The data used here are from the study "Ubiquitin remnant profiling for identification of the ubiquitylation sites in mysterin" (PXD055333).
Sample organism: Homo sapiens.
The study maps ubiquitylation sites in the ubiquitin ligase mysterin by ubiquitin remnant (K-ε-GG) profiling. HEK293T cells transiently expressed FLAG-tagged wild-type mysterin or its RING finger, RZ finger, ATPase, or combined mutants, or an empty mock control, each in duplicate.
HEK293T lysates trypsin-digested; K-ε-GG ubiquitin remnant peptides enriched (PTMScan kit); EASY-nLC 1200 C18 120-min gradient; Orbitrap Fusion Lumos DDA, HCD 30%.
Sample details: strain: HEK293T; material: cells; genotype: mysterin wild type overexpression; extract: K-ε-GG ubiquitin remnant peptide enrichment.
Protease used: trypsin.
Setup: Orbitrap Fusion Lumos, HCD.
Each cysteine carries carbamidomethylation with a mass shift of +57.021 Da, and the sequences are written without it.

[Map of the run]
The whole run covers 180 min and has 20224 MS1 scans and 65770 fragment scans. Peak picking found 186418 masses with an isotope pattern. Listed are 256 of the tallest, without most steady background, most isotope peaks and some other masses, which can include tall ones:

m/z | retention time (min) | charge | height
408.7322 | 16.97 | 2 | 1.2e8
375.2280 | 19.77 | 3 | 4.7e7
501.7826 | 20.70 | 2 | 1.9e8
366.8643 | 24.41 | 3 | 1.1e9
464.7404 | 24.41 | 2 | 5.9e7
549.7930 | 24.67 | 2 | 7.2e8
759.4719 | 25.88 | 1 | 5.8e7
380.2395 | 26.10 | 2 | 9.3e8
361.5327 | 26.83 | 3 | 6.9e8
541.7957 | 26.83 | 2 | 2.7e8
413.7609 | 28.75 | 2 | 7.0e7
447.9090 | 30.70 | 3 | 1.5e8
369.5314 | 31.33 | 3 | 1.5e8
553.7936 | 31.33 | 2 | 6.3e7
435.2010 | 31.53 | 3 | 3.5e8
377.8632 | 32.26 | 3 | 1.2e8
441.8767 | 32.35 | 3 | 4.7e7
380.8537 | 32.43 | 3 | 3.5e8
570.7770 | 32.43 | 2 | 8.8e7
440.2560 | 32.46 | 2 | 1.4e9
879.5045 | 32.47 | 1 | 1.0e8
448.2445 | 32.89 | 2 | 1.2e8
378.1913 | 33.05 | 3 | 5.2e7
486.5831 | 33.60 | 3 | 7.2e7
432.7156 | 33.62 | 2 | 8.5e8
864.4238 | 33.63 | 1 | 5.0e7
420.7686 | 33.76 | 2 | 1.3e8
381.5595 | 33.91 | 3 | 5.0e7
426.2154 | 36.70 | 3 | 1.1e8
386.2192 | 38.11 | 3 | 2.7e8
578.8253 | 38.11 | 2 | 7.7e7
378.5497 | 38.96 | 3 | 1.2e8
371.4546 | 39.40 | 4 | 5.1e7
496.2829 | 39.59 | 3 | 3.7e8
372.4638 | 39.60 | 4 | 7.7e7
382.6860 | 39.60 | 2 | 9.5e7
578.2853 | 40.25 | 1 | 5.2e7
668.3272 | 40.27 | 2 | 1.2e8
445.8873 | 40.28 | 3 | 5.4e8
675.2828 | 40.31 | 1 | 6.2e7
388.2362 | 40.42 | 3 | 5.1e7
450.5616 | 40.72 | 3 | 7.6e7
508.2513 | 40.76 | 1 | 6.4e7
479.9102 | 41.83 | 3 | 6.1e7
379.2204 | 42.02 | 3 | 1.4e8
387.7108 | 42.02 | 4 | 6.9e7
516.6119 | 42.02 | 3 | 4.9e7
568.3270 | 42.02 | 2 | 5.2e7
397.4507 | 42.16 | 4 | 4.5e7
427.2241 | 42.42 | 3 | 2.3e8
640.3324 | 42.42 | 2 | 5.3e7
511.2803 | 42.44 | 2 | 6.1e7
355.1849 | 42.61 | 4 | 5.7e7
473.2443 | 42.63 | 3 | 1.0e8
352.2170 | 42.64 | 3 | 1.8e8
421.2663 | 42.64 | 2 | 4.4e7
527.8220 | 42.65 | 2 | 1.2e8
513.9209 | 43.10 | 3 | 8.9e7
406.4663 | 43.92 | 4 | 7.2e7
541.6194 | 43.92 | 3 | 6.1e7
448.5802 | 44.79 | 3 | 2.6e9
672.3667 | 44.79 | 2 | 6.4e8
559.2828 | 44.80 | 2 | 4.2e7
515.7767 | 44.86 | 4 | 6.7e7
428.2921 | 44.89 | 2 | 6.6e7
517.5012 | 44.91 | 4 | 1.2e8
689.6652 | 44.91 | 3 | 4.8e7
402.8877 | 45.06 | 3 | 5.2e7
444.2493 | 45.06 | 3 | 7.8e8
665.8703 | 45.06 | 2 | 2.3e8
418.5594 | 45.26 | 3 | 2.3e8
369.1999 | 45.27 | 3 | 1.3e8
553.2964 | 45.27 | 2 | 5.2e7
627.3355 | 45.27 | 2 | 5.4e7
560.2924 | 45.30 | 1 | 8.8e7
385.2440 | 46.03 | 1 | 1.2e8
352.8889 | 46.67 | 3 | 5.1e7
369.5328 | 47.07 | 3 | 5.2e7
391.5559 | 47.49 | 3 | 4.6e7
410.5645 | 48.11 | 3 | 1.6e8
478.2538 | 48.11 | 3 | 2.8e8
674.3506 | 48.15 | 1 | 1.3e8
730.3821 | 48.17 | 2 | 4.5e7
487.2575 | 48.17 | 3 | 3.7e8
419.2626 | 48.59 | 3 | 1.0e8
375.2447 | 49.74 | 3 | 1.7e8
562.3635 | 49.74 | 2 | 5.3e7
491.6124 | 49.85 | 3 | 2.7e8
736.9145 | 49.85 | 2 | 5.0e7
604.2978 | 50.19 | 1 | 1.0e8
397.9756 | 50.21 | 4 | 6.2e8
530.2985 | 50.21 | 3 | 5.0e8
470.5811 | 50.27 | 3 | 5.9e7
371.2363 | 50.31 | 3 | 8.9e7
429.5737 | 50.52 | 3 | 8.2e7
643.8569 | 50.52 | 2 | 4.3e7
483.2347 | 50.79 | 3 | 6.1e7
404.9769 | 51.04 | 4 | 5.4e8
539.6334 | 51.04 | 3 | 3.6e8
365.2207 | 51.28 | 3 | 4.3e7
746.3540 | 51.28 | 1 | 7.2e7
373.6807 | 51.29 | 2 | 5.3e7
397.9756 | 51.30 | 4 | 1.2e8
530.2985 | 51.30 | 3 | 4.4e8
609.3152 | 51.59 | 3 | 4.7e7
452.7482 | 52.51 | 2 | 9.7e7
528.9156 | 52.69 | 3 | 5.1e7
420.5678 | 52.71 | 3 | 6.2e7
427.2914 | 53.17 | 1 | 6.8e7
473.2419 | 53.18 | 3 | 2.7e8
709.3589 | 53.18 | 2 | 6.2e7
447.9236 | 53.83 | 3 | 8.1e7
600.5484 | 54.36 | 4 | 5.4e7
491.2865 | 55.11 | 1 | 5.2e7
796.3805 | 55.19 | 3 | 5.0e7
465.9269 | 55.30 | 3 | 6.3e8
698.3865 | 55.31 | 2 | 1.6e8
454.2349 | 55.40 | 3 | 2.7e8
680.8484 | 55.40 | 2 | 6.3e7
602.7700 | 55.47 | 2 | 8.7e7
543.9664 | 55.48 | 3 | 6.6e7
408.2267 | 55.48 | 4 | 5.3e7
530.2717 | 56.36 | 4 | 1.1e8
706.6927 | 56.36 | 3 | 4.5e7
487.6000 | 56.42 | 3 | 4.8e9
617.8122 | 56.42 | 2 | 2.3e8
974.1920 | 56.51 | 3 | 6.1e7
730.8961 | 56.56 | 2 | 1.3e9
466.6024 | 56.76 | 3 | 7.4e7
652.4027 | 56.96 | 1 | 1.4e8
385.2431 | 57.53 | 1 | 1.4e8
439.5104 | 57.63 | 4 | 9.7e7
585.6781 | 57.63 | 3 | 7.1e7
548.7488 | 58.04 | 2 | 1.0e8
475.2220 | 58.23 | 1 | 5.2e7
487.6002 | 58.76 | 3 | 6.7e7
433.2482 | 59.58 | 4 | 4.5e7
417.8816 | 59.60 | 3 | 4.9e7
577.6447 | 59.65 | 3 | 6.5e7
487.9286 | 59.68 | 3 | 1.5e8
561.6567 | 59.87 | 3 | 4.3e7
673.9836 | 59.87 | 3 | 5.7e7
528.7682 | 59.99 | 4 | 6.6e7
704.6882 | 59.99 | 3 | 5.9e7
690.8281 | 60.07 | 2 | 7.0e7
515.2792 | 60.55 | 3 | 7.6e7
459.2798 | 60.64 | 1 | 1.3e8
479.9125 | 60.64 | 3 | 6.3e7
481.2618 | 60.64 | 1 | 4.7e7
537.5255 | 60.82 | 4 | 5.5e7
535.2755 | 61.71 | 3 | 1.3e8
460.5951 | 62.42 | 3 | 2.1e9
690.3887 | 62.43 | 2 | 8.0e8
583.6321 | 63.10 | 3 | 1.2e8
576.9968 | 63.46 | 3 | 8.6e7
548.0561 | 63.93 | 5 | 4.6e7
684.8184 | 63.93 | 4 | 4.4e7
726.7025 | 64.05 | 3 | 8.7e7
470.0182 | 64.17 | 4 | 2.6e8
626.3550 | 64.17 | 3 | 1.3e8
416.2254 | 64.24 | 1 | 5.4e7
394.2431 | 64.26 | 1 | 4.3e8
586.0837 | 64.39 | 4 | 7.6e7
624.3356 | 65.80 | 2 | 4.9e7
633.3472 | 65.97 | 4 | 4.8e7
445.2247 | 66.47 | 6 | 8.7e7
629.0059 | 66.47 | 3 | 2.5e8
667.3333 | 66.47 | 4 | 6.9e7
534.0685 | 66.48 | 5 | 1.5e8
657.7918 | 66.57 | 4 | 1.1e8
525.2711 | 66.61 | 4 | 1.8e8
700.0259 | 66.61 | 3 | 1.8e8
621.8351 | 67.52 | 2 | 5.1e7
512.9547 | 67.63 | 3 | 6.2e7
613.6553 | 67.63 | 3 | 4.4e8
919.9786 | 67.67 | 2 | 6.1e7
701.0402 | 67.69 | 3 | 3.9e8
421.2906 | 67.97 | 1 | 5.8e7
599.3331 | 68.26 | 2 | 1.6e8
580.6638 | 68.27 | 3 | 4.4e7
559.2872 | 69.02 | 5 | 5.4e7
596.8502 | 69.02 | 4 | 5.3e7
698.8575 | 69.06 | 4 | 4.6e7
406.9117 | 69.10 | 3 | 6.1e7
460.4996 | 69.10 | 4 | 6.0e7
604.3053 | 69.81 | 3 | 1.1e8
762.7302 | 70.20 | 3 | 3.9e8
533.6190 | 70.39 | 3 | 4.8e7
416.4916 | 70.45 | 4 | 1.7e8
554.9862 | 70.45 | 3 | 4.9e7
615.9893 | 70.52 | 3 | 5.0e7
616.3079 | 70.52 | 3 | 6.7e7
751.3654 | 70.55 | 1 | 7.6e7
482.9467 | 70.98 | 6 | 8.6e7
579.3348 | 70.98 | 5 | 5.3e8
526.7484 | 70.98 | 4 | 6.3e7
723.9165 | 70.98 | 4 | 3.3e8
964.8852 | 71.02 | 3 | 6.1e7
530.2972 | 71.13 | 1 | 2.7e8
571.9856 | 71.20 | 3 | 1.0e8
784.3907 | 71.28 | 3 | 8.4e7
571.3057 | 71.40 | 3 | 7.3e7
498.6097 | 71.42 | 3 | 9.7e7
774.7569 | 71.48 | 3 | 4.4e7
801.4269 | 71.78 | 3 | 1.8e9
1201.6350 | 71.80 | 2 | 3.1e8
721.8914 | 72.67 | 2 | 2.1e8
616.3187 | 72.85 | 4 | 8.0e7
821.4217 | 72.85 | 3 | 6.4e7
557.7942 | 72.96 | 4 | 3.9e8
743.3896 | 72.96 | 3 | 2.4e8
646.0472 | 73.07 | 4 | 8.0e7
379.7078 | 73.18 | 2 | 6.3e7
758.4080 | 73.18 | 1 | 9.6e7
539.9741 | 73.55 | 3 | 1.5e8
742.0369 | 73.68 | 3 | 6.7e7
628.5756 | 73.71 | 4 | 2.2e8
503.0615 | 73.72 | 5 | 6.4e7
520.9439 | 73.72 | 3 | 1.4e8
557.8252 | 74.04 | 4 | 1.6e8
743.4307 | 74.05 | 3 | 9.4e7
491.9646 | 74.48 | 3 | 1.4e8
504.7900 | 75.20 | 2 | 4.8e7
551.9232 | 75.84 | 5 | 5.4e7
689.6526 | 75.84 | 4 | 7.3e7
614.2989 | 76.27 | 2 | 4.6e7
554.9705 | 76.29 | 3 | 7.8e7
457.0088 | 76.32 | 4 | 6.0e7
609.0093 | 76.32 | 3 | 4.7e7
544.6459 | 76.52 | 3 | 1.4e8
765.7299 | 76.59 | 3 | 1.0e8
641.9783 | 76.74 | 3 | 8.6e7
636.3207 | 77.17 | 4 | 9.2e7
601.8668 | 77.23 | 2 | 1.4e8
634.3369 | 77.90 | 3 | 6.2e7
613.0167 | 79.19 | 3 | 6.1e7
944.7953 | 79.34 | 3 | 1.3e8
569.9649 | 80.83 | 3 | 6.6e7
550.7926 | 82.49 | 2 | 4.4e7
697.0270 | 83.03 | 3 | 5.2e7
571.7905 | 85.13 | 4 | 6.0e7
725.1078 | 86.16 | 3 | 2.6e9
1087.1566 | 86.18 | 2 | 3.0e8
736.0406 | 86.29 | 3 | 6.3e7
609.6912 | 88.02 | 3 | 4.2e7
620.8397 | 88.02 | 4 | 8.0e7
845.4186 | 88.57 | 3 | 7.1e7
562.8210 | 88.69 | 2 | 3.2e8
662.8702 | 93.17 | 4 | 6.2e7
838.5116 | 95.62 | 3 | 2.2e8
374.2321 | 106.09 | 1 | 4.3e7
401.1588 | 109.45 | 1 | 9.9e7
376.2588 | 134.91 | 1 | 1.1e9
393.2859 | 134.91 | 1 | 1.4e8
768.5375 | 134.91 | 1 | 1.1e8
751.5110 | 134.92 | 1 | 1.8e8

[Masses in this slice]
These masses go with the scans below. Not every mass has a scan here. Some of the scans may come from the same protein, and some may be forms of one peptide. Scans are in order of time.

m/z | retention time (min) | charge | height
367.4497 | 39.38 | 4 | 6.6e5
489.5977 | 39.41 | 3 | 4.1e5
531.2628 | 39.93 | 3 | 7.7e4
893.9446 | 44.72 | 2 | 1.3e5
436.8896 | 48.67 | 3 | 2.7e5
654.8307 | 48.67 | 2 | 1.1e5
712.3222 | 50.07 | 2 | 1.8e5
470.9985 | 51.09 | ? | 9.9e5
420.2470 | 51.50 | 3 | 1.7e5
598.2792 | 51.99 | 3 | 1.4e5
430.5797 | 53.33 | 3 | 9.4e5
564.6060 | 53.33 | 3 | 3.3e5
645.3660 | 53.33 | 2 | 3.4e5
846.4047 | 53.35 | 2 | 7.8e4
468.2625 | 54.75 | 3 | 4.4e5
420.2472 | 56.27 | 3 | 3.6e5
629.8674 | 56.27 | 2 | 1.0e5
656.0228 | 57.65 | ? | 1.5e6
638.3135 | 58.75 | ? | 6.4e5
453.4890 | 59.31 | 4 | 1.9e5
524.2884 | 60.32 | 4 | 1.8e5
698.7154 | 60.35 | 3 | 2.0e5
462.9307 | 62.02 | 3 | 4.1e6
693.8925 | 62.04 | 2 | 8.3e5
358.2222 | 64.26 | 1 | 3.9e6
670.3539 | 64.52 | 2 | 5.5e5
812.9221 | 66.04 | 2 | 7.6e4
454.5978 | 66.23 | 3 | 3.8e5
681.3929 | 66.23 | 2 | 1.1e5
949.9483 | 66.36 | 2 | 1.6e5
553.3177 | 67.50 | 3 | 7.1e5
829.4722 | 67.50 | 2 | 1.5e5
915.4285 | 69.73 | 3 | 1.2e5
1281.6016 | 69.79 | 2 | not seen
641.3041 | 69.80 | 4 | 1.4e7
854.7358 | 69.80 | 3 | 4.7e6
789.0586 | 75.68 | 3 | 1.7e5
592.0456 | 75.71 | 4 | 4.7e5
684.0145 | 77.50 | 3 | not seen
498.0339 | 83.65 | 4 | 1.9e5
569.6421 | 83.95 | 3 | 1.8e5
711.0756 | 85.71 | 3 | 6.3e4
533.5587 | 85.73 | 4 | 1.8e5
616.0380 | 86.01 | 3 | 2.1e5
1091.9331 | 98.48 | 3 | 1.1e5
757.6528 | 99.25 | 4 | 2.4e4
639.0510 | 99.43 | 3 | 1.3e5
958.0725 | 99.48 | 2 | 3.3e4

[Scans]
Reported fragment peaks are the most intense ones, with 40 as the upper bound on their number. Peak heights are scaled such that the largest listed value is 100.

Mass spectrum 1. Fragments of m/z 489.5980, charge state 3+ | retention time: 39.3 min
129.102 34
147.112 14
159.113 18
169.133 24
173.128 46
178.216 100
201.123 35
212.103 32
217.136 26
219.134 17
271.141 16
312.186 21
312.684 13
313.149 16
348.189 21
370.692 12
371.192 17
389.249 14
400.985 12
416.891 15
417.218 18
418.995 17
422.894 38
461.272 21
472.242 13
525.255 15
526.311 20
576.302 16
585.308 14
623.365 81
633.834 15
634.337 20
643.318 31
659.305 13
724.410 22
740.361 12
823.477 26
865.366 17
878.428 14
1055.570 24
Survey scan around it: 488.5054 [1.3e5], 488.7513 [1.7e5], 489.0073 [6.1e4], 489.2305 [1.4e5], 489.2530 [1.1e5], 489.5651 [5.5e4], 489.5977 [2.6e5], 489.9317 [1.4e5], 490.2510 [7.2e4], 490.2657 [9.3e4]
Explained peaks:
147.112 → y1 +K
389.249 → y2 +K(+114.04)
526.311 → y3 +H
623.365 → y4 +P
312.186 → y4^2+
724.410 → y5 +T
823.477 → y6 +V
1055.570 → y8 +TM
585.308 → y9^2+ +N
633.834 → y10^2+ +P
422.894 → y10^3+
201.123 → b2 +LS
129.102 → y1-H2O
576.302 → y9-H2O^2+
173.128 → a2
313.149 → int(PNT)
634.337 → y10^2+ 13C
Best match: LSPNTMVTPHK(+114.04)K
Confidence: high

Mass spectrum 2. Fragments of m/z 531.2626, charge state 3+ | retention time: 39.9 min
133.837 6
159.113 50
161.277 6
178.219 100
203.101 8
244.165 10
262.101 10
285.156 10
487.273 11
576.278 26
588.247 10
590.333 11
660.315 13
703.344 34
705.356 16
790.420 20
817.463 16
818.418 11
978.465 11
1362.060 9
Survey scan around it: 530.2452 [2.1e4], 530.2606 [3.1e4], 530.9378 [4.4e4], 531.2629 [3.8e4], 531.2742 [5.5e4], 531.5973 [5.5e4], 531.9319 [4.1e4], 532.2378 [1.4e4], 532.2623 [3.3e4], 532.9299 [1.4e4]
Explained peaks:
590.333 → y4
705.356 → y5 +D
978.465 → y7 +CL
703.344 → y11^2+
159.113 → a2
588.247 → int(PTTQC)
Best match: SVPTTQCLDNSK(+114.04)K
Confidence: medium
Alternative assignments: SVPTTQCLDNSKK(+114.04) (very low)
The peaks do not settle the modification site.

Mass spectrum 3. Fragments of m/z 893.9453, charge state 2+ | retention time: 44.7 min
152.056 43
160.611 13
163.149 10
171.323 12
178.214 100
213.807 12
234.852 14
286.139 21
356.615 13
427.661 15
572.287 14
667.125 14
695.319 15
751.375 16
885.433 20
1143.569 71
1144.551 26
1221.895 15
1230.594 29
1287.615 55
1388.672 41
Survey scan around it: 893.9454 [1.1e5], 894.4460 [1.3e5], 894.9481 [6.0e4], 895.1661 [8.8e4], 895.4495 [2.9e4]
Explained peaks:
1143.569 → y9
572.287 → y9^2+
1230.594 → y10 +S
1287.615 → y11 +G
1388.672 → y12 +T
751.375 → y13^2+ +L
286.139 → b3 +EGV
885.433 → precursor-NH3^2+
Best match: EGVLTGSPEQK(+114.04)EEAAK
Confidence: medium
Alternative assignments: EGVLTGSPEQKEEAAK(+114.04) (very low)
The peaks do not settle the modification site.

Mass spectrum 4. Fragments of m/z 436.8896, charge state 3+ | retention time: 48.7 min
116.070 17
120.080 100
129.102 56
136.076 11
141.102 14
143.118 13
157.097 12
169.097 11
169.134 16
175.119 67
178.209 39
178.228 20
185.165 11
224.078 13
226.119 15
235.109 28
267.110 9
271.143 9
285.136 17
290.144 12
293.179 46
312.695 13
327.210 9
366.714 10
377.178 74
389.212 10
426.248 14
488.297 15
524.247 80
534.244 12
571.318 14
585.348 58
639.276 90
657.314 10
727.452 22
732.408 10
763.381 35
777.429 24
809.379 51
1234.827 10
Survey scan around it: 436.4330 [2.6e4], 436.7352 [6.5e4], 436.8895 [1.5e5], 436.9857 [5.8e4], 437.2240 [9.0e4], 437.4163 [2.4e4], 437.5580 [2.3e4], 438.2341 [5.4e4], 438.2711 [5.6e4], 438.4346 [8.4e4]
Explained peaks:
175.119 → y1 +R
290.144 → y2 +D
377.178 → y3 +S
524.247 → y4 +F
639.276 → y5 +D
809.379 → y7 +GL
157.097 → b2 +VG
129.102 → a2
235.109 → int(FS)
120.080 → imm. F
Best match: VGTK(+114.04)GLDFSDR
Confidence: high

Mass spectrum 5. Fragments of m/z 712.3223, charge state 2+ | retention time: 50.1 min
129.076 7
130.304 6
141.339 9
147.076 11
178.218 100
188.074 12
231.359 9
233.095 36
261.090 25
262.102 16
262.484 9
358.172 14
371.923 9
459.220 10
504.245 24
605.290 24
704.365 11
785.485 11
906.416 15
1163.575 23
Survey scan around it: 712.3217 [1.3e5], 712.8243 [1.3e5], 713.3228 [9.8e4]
Explained peaks:
147.076 → y1 +Q
262.102 → y2 +D
504.245 → y3 +K(+114.04)
605.290 → y4 +T
704.365 → y5 +V
906.416 → y7 +SD
1163.575 → y10 +SGL
261.090 → b2 +ME
233.095 → a2
358.172 → int(K(+114.04)D)
459.220 → int(TK(+114.04)D)
Best match: MESGLSDVTK(+114.04)DQ
Confidence: high

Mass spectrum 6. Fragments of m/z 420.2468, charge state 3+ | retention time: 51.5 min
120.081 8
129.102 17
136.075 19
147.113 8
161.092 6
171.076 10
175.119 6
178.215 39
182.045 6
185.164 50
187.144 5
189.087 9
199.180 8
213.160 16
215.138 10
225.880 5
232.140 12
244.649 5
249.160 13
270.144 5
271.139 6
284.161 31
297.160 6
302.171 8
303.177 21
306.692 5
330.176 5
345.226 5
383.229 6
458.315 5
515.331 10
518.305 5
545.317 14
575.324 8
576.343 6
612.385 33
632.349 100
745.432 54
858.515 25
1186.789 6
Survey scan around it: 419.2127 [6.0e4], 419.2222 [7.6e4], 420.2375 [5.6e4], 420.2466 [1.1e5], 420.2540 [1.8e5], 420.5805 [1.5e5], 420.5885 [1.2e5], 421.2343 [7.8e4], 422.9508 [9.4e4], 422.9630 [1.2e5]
Explained peaks:
175.119 → y1 +R
232.140 → y2 +G
345.226 → y3 +L
458.315 → y4 +L
515.331 → y5 +G
612.385 → y6 +P
306.692 → y6^2+
249.160 → a2
136.075 → imm. Y
Best match: YIQK(+114.04)PGLLGR
Confidence: fairly high

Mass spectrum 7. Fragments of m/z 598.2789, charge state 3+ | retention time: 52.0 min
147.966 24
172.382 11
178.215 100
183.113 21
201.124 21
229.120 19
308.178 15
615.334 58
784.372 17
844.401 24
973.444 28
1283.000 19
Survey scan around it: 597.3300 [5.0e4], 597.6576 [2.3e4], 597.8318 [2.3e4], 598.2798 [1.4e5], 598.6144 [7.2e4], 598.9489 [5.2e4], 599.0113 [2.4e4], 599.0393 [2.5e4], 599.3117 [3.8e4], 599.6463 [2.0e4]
Explained peaks:
615.334 → y5
844.401 → y7 +ND
973.444 → y8 +E
229.120 → b2 +LD
201.124 → a2
Best match: LDADK(+114.04)YENDPELEK
Confidence: fairly high

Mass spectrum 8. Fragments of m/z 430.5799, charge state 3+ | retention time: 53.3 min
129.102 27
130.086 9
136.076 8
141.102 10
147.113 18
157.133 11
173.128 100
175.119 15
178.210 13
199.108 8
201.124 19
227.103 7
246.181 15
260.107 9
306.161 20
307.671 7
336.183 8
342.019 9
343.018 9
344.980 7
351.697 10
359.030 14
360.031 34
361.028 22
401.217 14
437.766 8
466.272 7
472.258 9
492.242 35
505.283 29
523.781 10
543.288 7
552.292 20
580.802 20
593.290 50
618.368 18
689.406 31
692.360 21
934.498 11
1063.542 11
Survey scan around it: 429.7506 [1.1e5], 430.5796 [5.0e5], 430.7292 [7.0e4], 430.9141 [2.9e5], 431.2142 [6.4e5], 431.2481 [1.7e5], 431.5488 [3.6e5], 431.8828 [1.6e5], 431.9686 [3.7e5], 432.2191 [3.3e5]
Explained peaks:
147.113 → y1 +K
246.181 → y2 +V
505.283 → y5 +GAM
618.368 → y6 +L
689.406 → y7 +A
466.272 → y8^2+ +K(+114.04)
201.124 → b2 +TV
129.102 → y1-H2O
130.086 → y1-NH3
173.128 → a2
260.107 → int(GAM)
401.217 → int(SAK(+114.04))
Best match: TVSAK(+114.04)ALGAMVK
Confidence: high

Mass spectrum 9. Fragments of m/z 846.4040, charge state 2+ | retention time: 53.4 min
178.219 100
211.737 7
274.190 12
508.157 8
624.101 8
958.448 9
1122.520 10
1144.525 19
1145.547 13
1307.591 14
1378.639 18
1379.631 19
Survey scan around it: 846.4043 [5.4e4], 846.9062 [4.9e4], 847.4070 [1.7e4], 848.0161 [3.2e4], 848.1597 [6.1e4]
Explained peaks:
274.190 → y2 +VR
958.448 → y8
1144.525 → y9 +W
1307.591 → y10 +Y
1378.639 → y11 +A
1379.631 → y11 13C
Best match: K(+114.04)AAYWEEEPAEVR
Confidence: fairly high

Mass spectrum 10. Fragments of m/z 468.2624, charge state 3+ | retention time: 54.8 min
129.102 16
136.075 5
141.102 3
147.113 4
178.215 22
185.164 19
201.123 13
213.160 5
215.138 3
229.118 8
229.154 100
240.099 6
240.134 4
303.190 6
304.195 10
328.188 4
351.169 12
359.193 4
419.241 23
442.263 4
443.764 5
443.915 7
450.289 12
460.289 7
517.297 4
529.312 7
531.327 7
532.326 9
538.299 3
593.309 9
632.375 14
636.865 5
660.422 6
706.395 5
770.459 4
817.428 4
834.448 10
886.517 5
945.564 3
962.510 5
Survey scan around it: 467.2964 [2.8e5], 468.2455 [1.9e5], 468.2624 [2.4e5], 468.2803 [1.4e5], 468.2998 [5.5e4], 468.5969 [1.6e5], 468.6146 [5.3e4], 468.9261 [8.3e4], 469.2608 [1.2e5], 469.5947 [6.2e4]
Explained peaks:
147.113 → y1 +K
351.169 → y3 +GM(+15.99)
593.309 → y4 +K(+114.04)
706.395 → y5 +I
834.448 → y6 +Q
962.510 → y7 +Q
538.299 → y8^2+ +L
213.160 → b2 +VL
328.188 → b3 +D
129.102 → y1-H2O
529.312 → y4-CH4SO
817.428 → y6-NH3
185.164 → a2
Best match: VLDLQQIK(+114.04)GM(+15.99)K
Confidence: high

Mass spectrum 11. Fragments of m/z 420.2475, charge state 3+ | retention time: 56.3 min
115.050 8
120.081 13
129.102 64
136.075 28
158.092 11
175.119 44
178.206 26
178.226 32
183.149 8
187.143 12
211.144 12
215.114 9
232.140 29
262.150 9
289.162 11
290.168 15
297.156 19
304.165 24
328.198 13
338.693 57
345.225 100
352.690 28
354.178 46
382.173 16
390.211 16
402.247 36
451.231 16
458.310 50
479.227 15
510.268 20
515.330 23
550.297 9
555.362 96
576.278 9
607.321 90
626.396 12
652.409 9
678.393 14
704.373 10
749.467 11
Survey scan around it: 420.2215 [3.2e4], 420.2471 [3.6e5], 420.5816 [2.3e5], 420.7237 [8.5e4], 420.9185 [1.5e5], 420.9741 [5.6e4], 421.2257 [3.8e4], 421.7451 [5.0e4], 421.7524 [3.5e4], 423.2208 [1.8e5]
The same precursor as scan 6, but 5 min later. Recurring here: scan 6's y1, y2, y3, y4 and y5.
Explained peaks:
175.119 → y1 +R
232.140 → y2 +G
345.225 → y3 +L
458.310 → y4 +L
515.330 → y5 +G
158.092 → y1-NH3
215.114 → y2-NH3
328.198 → y3-NH3
136.075 → imm. Y
Best match: YIQK(+114.04)PGLLGR
Confidence: fairly high

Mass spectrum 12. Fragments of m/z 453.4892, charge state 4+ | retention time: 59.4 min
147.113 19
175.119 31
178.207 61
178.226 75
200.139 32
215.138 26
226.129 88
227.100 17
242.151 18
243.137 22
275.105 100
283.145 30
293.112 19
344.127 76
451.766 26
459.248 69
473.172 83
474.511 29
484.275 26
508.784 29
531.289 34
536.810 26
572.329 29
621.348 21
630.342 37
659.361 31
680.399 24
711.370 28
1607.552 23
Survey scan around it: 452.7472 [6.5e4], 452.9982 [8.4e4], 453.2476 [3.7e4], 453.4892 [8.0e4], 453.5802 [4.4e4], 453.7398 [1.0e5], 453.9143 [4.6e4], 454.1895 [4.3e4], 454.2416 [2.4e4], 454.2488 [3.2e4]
Explained peaks:
175.119 → y1 +R
531.289 → y4 +ENI
508.784 → y7^2+ +DK(+114.04)K
711.370 → y10^2+ +YEL
243.137 → b2 +IE
215.138 → a2
Best match: IEFYELDK(+114.04)KENIR
Confidence: low
Alternative assignments: IEFYELDKK(+114.04)ENIR (very low)
The peaks do not settle the modification site.

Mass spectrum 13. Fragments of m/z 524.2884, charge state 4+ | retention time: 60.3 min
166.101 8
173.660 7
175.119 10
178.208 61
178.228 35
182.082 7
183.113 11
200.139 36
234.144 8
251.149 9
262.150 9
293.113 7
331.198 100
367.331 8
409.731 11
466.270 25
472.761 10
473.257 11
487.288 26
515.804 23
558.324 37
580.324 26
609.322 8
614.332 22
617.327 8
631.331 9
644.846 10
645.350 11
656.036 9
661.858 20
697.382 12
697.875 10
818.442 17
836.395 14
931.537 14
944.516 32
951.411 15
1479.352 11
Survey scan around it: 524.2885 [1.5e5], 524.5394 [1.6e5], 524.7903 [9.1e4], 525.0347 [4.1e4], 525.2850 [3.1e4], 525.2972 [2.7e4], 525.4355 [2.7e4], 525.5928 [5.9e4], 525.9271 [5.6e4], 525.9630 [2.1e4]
Explained peaks:
234.144 → y2 +SK
331.198 → y3 +P
166.101 → y3^2+
487.288 → y5 +GV
558.324 → y6 +A
944.516 → y9 +GSK(+114.04)
472.761 → y9^2+
644.846 → y13^2+
200.139 → a2
645.350 → y13^2+ 13C
Best match: NLLHSLQSSGIGSK(+114.04)AGVPSK
Confidence: fairly high

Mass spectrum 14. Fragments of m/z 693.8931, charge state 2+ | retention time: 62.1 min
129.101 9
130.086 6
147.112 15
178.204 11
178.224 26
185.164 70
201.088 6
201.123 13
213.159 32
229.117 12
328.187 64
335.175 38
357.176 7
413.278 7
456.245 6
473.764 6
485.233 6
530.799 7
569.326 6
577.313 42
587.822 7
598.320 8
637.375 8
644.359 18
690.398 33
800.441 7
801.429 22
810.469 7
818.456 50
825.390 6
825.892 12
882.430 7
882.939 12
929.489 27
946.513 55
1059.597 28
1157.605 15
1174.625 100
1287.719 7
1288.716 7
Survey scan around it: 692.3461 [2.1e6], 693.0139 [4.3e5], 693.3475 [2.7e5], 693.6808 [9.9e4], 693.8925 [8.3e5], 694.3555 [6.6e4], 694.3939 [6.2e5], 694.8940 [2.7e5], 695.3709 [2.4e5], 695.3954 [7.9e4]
Against scan 10, this peptide measures about 15.99 Da lighter. Recurring here: that scan's b2, b3 and y1. Moved by the same mass: that scan's y3 to 335.175, y4 to 577.313, y5 to 690.398, y6 to 818.456, y7 to 946.513.
Explained peaks:
147.112 → y1 +K
335.175 → y3 +GM
577.313 → y4 +K(+114.04)
690.398 → y5 +I
818.456 → y6 +Q
946.513 → y7 +Q
473.764 → y7^2+
1059.597 → y8 +L
1174.625 → y9 +D
587.822 → y9^2+
1287.719 → y10 +L
644.359 → y10^2+
213.159 → b2 +VL
328.187 → b3 +D
569.326 → b5 +LQ
810.469 → b7 +QI
129.101 → y1-H2O
130.086 → y1-NH3
801.429 → y6-NH3
929.489 → y7-NH3
1157.605 → y9-NH3
185.164 → a2
201.123 → int(LD-CO)
229.117 → int(LD)
357.176 → int(DLQ)
485.233 → int(DLQQ)
1288.716 → y10 13C
Best match: VLDLQQIK(+114.04)GMK
Confidence: high

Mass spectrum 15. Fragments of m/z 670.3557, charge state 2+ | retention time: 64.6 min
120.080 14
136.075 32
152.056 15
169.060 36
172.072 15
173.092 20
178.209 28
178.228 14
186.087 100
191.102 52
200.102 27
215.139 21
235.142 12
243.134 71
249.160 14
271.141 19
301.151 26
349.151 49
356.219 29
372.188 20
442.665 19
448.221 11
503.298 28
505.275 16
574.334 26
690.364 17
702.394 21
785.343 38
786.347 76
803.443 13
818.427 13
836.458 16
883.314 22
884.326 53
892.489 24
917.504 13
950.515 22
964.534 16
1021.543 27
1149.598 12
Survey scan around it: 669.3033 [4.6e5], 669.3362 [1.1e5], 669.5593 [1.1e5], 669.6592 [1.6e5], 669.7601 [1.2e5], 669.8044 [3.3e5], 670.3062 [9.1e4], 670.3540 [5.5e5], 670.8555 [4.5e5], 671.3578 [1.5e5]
Explained peaks:
191.102 → y2 +TA
892.489 → y7
186.087 → b2 +GQ
349.151 → b3 +Y
448.221 → b4 +V
690.364 → b5 +K(+114.04)
950.515 → b7 +FL
1021.543 → b8 +A
1149.598 → b9 +Q
173.092 → y2-H2O
301.151 → y3-H2O
372.188 → y4-H2O
169.060 → b2-NH3
200.102 → int(AQ)
503.298 → int(K(+114.04)FL)
505.275 → int(YVK(+114.04))
574.334 → int(K(+114.04)FLA)
120.080 → imm. F
136.075 → imm. Y
Best match: GQYVK(+114.04)FLAQTA
Confidence: high

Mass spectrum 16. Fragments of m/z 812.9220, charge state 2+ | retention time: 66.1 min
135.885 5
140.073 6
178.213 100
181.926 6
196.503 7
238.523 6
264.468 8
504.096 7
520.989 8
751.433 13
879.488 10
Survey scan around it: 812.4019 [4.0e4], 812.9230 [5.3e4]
Explained peaks:
751.433 → y7
879.488 → y8 +Q
Best match: MGSDLK(+114.04)QGFISSLK
Confidence: low

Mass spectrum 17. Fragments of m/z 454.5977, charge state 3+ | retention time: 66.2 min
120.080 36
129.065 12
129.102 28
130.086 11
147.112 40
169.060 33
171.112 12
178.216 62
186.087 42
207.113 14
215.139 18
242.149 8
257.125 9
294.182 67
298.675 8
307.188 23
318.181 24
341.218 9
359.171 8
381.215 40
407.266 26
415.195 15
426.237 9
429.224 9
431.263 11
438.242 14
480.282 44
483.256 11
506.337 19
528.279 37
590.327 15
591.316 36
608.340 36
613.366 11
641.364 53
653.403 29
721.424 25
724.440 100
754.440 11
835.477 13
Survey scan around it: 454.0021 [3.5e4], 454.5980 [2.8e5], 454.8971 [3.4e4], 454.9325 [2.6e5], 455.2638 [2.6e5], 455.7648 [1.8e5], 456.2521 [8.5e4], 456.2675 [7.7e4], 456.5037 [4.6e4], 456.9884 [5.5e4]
Explained peaks:
147.112 → y1 +K
294.182 → y2 +F
381.215 → y3 +S
480.282 → y4 +V
608.340 → y5 +Q
721.424 → y6 +L
171.112 → b2 +LG
528.279 → b4 +DK(+114.04)
641.364 → b5 +I
754.440 → b6 +L
129.102 → y1-H2O
130.086 → y1-NH3
590.327 → y5-H2O
591.316 → y5-NH3
613.366 → a5
242.149 → int(LQ)
341.218 → int(LQV)
415.195 → int(GDK(+114.04))
120.080 → imm. F
Best match: LGDK(+114.04)ILQVSFK
Confidence: high

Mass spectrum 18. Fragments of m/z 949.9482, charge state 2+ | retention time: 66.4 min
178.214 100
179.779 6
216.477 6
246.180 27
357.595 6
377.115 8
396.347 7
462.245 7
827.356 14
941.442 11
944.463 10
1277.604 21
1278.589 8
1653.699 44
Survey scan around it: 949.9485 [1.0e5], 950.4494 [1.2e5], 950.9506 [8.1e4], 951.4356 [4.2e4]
Explained peaks:
246.180 → y2 +VK
944.463 → b7
1277.604 → b9 +FW
1653.699 → b12 +CTD
827.356 → b12^2+
Best match: GMK(+114.04)DRLEFWCTDVK
Confidence: low

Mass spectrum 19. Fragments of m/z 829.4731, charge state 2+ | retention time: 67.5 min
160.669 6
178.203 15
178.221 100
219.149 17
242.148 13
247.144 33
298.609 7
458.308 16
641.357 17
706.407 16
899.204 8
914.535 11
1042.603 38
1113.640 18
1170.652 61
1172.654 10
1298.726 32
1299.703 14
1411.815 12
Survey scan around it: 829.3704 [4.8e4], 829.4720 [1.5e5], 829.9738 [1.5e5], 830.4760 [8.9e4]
Explained peaks:
458.308 → y4
914.535 → y7 +K(+114.04)VD
1042.603 → y9 +GA
1113.640 → y10 +A
1170.652 → y11 +G
1298.726 → y12 +Q
1411.815 → y13 +I
706.407 → y13^2+
247.144 → b2 +FV
641.357 → y12-NH3^2+
219.149 → a2
Best match: FVIQGAGAK(+114.04)VDAVIR
Confidence: high

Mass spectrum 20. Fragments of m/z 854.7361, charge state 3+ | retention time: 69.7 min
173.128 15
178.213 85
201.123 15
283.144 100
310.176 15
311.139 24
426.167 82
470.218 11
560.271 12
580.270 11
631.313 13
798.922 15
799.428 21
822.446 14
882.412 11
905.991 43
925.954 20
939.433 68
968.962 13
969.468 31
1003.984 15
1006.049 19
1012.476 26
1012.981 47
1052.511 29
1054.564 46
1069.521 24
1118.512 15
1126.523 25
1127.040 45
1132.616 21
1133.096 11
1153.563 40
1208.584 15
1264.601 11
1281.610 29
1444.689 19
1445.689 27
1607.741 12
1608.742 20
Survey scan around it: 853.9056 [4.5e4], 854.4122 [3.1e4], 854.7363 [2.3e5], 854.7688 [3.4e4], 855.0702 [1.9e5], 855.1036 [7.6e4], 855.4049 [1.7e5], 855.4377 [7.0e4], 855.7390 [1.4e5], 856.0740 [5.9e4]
Explained peaks:
310.176 → y2 +YK
560.271 → y4 +SY
631.313 → y5 +A
882.412 → y7 +NH
939.433 → y8 +G
470.218 → y8^2+
1052.511 → y9 +I
1153.563 → y10 +T
1281.610 → y11 +Q
1444.689 → y12 +Y
1607.741 → y13 +Y
968.962 → y15^2+ +SK(+114.04)
1012.476 → y16^2+ +S
1126.523 → y18^2+ +DL
311.139 → b2 +FY
426.167 → b3 +D
1118.512 → b8
1264.601 → y11-NH3
283.144 → a2
173.128 → int(LS-CO)
201.123 → int(LS)
580.270 → int(SSK(+114.04)Y)
1012.981 → y16^2+ 13C
1445.689 → y12 13C
1608.742 → y13 13C
Best match: FYDLSSK(+114.04)YYQTIGNHASYYK
Confidence: high

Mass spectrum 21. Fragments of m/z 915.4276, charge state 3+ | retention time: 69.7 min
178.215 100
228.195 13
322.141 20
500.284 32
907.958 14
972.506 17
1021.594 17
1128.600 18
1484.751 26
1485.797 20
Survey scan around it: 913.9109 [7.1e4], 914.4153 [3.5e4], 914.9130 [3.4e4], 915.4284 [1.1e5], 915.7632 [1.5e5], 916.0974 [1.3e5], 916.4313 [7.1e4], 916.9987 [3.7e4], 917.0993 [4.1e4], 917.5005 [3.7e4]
Explained peaks:
500.284 → y4
972.506 → y7 +K(+114.04)ET
1128.600 → y9 +GV
1484.751 → y13
322.141 → b3 +TGY
Best match: TGYESGEYEMLGEGLGVK(+114.04)ETPQQK
Confidence: low

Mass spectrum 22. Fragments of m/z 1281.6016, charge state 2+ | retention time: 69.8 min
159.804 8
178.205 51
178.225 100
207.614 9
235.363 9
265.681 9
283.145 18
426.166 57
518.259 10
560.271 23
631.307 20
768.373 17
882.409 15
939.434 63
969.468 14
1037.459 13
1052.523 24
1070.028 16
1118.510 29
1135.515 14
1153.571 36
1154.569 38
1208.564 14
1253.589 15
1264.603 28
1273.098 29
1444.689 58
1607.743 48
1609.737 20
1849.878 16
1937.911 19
The same neutral mass as scan 20, at another charge and at about the same time. Recurring here: that scan's y4, y5, y7, y8, y9, y10, y12 and y13.
Explained peaks:
560.271 → y4
631.307 → y5 +A
768.373 → y6 +H
882.409 → y7 +N
939.434 → y8 +G
1052.523 → y9 +I
1153.571 → y10 +T
1444.689 → y12 +YQ
1607.743 → y13 +Y
1849.878 → y14 +K(+114.04)
426.166 → b3 +FYD
1118.510 → b8
1208.564 → b19^2+
1264.603 → y11-NH3
283.145 → a2
1273.098 → precursor-NH3^2+
1154.569 → y10 13C
Best match: FYDLSSK(+114.04)YYQTIGNHASYYK
Confidence: high

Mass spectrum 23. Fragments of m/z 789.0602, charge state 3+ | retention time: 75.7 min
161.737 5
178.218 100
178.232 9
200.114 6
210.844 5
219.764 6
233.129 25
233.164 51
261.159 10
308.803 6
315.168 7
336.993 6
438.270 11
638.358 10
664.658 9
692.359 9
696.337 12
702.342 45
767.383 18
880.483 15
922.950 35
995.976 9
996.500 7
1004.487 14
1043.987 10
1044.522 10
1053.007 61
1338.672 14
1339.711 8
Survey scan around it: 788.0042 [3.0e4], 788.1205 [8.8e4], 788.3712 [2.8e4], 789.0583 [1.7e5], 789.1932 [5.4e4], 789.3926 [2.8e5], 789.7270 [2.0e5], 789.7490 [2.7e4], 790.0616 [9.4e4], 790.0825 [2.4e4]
Explained peaks:
438.270 → y3 +YKK
638.358 → y5 +AE
767.383 → y6 +E
880.483 → y7 +L
1338.672 → y10 +SEK(+114.04)
922.950 → y14^2+
1004.487 → y15^2+ +Y
1053.007 → y16^2+ +P
702.342 → y16^3+
261.159 → b2 +FI
995.976 → y15-NH3^2+
1043.987 → y16-H2O^2+
233.164 → a2
Best match: FIPYTEEFSEK(+114.04)LEAEYKK
Confidence: fairly high

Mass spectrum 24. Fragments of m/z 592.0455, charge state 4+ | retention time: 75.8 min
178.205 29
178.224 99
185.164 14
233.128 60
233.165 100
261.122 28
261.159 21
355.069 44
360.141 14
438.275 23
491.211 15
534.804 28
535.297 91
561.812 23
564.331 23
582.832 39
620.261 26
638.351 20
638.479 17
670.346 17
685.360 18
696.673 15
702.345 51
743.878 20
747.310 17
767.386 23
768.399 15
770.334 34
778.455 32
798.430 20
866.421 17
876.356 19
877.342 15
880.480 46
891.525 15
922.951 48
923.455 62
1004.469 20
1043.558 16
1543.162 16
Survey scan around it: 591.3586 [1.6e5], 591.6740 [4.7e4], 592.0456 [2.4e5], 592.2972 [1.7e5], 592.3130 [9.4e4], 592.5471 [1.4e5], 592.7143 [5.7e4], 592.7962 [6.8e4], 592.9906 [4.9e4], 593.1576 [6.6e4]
Same neutral mass as scan 23, in a different charge state and at about the same time. Recurring here: that scan's b2, y3, y5, y6, y7, y14^2+, y15^2+ and y16^3+.
Explained peaks:
438.275 → y3 +YKK
638.351 → y5 +AE
767.386 → y6 +E
880.480 → y7 +L
561.812 → y8^2+ +K(+114.04)
922.951 → y14^2+
1004.469 → y15^2+ +Y
702.345 → y16^3+ +P
261.159 → b2 +FI
233.165 → a2
360.141 → int(TEE)
491.211 → int(PYTE)
620.261 → int(PYTEE)
923.455 → y14^2+ 13C
Best match: FIPYTEEFSEK(+114.04)LEAEYKK
Confidence: fairly high

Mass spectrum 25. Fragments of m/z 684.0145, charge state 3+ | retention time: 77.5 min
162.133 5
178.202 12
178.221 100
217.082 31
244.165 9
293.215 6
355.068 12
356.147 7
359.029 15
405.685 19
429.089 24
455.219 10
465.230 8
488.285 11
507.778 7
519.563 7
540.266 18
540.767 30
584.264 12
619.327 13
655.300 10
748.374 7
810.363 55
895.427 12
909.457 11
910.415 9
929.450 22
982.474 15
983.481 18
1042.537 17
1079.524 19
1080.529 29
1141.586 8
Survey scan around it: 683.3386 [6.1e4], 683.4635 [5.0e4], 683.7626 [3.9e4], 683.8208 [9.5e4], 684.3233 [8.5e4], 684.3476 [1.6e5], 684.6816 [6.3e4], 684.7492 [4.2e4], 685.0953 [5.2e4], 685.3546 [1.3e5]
Explained peaks:
455.219 → y4
584.264 → y5 +E
810.363 → y7 +PE
405.685 → y7^2+
929.450 → b7
465.230 → b7^2+
1042.537 → b8 +L
1141.586 → b9 +V
356.147 → int(PEE)
Best match: GK(+114.04)NCELLLVVPEEVEAH
Confidence: fairly high

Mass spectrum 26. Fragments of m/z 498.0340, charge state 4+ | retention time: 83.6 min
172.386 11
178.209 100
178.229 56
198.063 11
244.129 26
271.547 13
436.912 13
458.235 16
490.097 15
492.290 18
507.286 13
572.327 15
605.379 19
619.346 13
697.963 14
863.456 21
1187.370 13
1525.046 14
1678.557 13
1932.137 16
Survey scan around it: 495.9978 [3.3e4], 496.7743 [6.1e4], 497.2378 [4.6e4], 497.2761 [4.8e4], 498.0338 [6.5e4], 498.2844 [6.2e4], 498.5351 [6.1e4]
Explained peaks:
458.235 → y4
507.286 → y8^2+
492.290 → b5
605.379 → b6 +L
863.456 → b8 +EE
619.346 → y10-H2O^2+
Best match: LAHGLLEELK(+114.04)TVLSSHK
Confidence: fairly high

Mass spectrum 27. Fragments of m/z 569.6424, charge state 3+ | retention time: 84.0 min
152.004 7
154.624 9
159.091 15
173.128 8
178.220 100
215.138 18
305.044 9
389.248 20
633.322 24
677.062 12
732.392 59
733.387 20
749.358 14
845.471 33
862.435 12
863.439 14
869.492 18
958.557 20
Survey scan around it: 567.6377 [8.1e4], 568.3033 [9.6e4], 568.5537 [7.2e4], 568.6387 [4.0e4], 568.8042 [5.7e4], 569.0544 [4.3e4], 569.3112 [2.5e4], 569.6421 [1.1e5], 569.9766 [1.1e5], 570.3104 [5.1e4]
Explained peaks:
389.248 → y2 +K(+114.04)K
633.322 → y4 +DE
732.392 → y5 +V
845.471 → y6 +I
958.557 → y7 +L
749.358 → b6
862.435 → b7 +L
173.128 → a2
159.091 → imm. W
Best match: LSSFWQLIVDEK(+114.04)K
Confidence: fairly high
Alternative assignments: LSSFWQLIVDEKK(+114.04) (very low)
The peaks do not settle the modification site.

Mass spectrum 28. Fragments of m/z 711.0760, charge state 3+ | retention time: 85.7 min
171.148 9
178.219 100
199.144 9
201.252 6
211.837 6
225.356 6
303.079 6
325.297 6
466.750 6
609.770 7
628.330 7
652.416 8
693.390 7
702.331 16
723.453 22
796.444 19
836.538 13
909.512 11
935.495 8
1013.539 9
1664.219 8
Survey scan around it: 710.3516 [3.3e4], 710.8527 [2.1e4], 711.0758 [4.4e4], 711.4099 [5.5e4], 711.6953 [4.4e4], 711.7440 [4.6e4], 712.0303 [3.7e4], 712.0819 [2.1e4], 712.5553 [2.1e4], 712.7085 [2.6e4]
Explained peaks:
652.416 → y6
723.453 → y7 +A
836.538 → y8 +I
796.444 → y15^2+
199.144 → b2 +VV
935.495 → b8-NH3
171.148 → a2
Best match: VVVK(+114.04)APDEETLIALLAHAK
Confidence: fairly high

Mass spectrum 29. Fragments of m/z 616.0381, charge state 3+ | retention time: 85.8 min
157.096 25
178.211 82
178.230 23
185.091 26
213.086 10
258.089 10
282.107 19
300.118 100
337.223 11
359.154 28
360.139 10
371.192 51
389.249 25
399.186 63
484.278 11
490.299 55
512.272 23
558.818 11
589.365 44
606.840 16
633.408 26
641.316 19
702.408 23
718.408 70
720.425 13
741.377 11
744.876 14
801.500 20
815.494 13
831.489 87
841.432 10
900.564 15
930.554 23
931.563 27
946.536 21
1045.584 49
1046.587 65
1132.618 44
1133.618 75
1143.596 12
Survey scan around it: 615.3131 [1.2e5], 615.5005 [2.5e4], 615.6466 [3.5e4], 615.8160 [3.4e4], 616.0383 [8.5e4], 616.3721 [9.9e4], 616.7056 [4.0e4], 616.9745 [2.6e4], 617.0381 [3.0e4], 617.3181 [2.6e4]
Explained peaks:
702.408 → y5
815.494 → y6 +L
946.536 → y7 +M
558.818 → y9^2+ +AV
720.425 → y12^2+ +ILP
633.408 → b6
801.500 → b8 +PA
900.564 → b9 +V
Best match: HLGVILPAVMLALKEK(+114.04)
Confidence: fairly high
Alternative assignments: HLGVILPAVMLALK(+114.04)EK (very low)
The peaks do not settle the modification site.

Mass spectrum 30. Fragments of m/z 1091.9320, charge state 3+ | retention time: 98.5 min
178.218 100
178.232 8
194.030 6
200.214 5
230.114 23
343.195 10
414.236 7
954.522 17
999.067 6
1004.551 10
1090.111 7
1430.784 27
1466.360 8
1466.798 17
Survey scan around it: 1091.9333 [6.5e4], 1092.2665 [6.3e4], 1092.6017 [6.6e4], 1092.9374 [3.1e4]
Explained peaks:
1004.551 → y18^2+
1430.784 → y27^2+
230.114 → b2 +TQ
343.195 → b3 +I
414.236 → b4 +A
Best match: TQIAPGSQTVLGIGPGPADLIDKVTGHLK(+114.04)LY
Confidence: very low
Alternative assignments: TQIAPGSQTVLGIGPGPADLIDK(+114.04)VTGHLKLY (very low)
The peaks do not settle the modification site.

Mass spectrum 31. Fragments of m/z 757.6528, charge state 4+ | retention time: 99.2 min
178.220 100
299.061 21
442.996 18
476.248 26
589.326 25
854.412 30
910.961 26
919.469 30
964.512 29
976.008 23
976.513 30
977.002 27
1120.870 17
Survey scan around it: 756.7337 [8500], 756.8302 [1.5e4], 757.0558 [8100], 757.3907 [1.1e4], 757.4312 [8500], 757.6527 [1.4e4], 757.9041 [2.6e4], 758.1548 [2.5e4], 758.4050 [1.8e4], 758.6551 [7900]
Explained peaks:
476.248 → y4
964.512 → y8
919.469 → b18^2+
976.008 → b19^2+ +I
854.412 → b17-NH3^2+
910.961 → b18-NH3^2+
976.513 → b19^2+ 13C
Best match: NPDFK(+114.04)GGVSVAGHSLGSLILFDILSNQK
Confidence: low

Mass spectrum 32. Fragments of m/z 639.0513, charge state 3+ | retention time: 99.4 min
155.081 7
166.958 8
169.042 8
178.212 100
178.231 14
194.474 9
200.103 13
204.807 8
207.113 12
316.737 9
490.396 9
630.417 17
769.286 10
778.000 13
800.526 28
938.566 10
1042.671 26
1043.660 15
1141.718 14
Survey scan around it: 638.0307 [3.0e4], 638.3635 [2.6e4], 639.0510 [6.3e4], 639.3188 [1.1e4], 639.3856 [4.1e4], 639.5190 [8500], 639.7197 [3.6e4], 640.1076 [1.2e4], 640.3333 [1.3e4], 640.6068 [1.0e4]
Explained peaks:
630.417 → y6
800.526 → y8 +GL
1042.671 → y9 +K(+114.04)
1141.718 → y10 +V
200.103 → b3 +GAA
Best match: GAAYGLAGLVK(+114.04)GLGILSLK
Confidence: fairly high

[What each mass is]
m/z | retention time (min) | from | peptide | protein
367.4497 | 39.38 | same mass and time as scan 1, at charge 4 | LSPNTMVTPHK(+114.04)K | JOSD1
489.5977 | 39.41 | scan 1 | LSPNTMVTPHK(+114.04)K | JOSD1
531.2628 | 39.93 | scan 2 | SVPTTQCLDNSK(+114.04)K (site uncertain) | MKI67
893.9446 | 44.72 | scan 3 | EGVLTGSPEQK(+114.04)EEAAK (site uncertain) | GCN1
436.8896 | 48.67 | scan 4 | VGTK(+114.04)GLDFSDR | DCTN2
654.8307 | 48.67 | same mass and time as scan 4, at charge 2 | VGTK(+114.04)GLDFSDR | DCTN2
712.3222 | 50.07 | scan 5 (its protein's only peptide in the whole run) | MESGLSDVTK(+114.04)DQ | THEM6 (rests on one peptide)
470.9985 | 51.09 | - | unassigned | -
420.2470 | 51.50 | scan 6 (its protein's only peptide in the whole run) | YIQK(+114.04)PGLLGR | PAQR7 (rests on one peptide)
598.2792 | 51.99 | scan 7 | LDADK(+114.04)YENDPELEK | ADI1
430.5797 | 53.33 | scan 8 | TVSAK(+114.04)ALGAMVK | GCN1
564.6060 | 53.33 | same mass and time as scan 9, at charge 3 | K(+114.04)AAYWEEEPAEVR | SEC23IP
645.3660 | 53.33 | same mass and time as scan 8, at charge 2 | TVSAK(+114.04)ALGAMVK | GCN1
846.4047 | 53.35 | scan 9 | K(+114.04)AAYWEEEPAEVR | SEC23IP
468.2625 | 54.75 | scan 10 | VLDLQQIK(+114.04)GM(+15.99)K | PSMD13
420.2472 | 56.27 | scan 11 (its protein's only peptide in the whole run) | YIQK(+114.04)PGLLGR | PAQR7 (rests on one peptide)
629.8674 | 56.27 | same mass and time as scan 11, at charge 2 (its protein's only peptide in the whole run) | YIQK(+114.04)PGLLGR | PAQR7 (rests on one peptide)
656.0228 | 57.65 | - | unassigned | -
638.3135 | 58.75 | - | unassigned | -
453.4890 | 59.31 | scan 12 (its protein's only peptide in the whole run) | IEFYELDK(+114.04)KENIR (site uncertain) | PMM2 (rests on one peptide)
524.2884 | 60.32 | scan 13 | NLLHSLQSSGIGSK(+114.04)AGVPSK | GCN1
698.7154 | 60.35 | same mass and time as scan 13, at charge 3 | NLLHSLQSSGIGSK(+114.04)AGVPSK | GCN1
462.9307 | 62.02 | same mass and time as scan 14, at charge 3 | VLDLQQIK(+114.04)GMK | PSMD13
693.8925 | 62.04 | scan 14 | VLDLQQIK(+114.04)GMK | PSMD13
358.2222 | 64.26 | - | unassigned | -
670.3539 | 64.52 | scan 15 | GQYVK(+114.04)FLAQTA | ADI1
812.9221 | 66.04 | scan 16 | MGSDLK(+114.04)QGFISSLK (uncertain) | SEC23IP, if the peptide is right
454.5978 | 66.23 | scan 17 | LGDK(+114.04)ILQVSFK | ELAVL1
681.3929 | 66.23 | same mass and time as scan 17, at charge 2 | LGDK(+114.04)ILQVSFK | ELAVL1
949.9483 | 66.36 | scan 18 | GMK(+114.04)DRLEFWCTDVK (uncertain) | PSMD13, if the peptide is right
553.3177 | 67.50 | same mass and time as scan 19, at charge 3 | FVIQGAGAK(+114.04)VDAVIR | GCN1
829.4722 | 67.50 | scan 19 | FVIQGAGAK(+114.04)VDAVIR | GCN1
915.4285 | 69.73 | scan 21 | TGYESGEYEMLGEGLGVK(+114.04)ETPQQK (uncertain) | DCTN2, if the peptide is right
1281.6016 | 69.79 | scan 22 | FYDLSSK(+114.04)YYQTIGNHASYYK | PSMD13
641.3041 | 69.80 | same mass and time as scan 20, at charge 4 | FYDLSSK(+114.04)YYQTIGNHASYYK | PSMD13
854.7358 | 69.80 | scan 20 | FYDLSSK(+114.04)YYQTIGNHASYYK | PSMD13
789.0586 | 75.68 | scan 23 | FIPYTEEFSEK(+114.04)LEAEYKK | SEC23IP
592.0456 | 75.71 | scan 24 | FIPYTEEFSEK(+114.04)LEAEYKK | SEC23IP
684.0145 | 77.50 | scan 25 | GK(+114.04)NCELLLVVPEEVEAH | JOSD1
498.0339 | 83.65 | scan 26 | LAHGLLEELK(+114.04)TVLSSHK | GCN1
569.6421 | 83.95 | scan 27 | LSSFWQLIVDEK(+114.04)K (site uncertain) | GCN1
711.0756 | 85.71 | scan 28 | VVVK(+114.04)APDEETLIALLAHAK | PTRH2
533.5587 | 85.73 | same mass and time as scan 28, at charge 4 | VVVK(+114.04)APDEETLIALLAHAK | PTRH2
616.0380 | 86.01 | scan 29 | HLGVILPAVMLALKEK(+114.04) (site uncertain) | GCN1
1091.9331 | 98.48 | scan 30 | TQIAPGSQTVLGIGPGPADLIDKVTGHLK(+114.04)LY (only a guess) | PTRH2, if the peptide is right
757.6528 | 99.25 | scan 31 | NPDFK(+114.04)GGVSVAGHSLGSLILFDILSNQK (uncertain) | SEC23IP, if the peptide is right
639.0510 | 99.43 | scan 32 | GAAYGLAGLVK(+114.04)GLGILSLK | GCN1
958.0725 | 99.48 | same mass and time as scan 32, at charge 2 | GAAYGLAGLVK(+114.04)GLGILSLK | GCN1

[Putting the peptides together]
- Scans 1 and 25: 2 peptides of Josephin-1 (JOSD1, Q15040). These scans cover residues 63-74 and 179-195 of its 202 residues.
- Scans 3, 8, 13, 19, 26, 27, 29 and 32: 8 peptides of Stalled ribosome sensor GCN1 (GCN1, Q92616). These scans cover residues 88-107, 510-522, 600-616, 1396-1414, 1675-1686, 2108-2123, 2270-2285 and 2410-2424 of its 2671 residues.
- Scans 7 and 15: 2 peptides of Acireductone dioxygenase (ADI1, Q9BV57). These scans cover residues 41-54 and 169-179 of its 179 residues.
- Scans 9, 23 and 24: 2 peptides of SEC23-interacting protein (SEC23IP, Q9Y6Y8). These scans cover residues 329-341 and 355-372 of its 1000 residues. Scans 16 and 31 may belong here too.
- Scans 10, 14, 20 and 22: 2 peptides of 26S proteasome non-ATPase regulatory subunit 13 (PSMD13, Q9UNM6). These scans cover residues 155-174 and 340-350 of its 376 residues. Scan 18 may belong here too.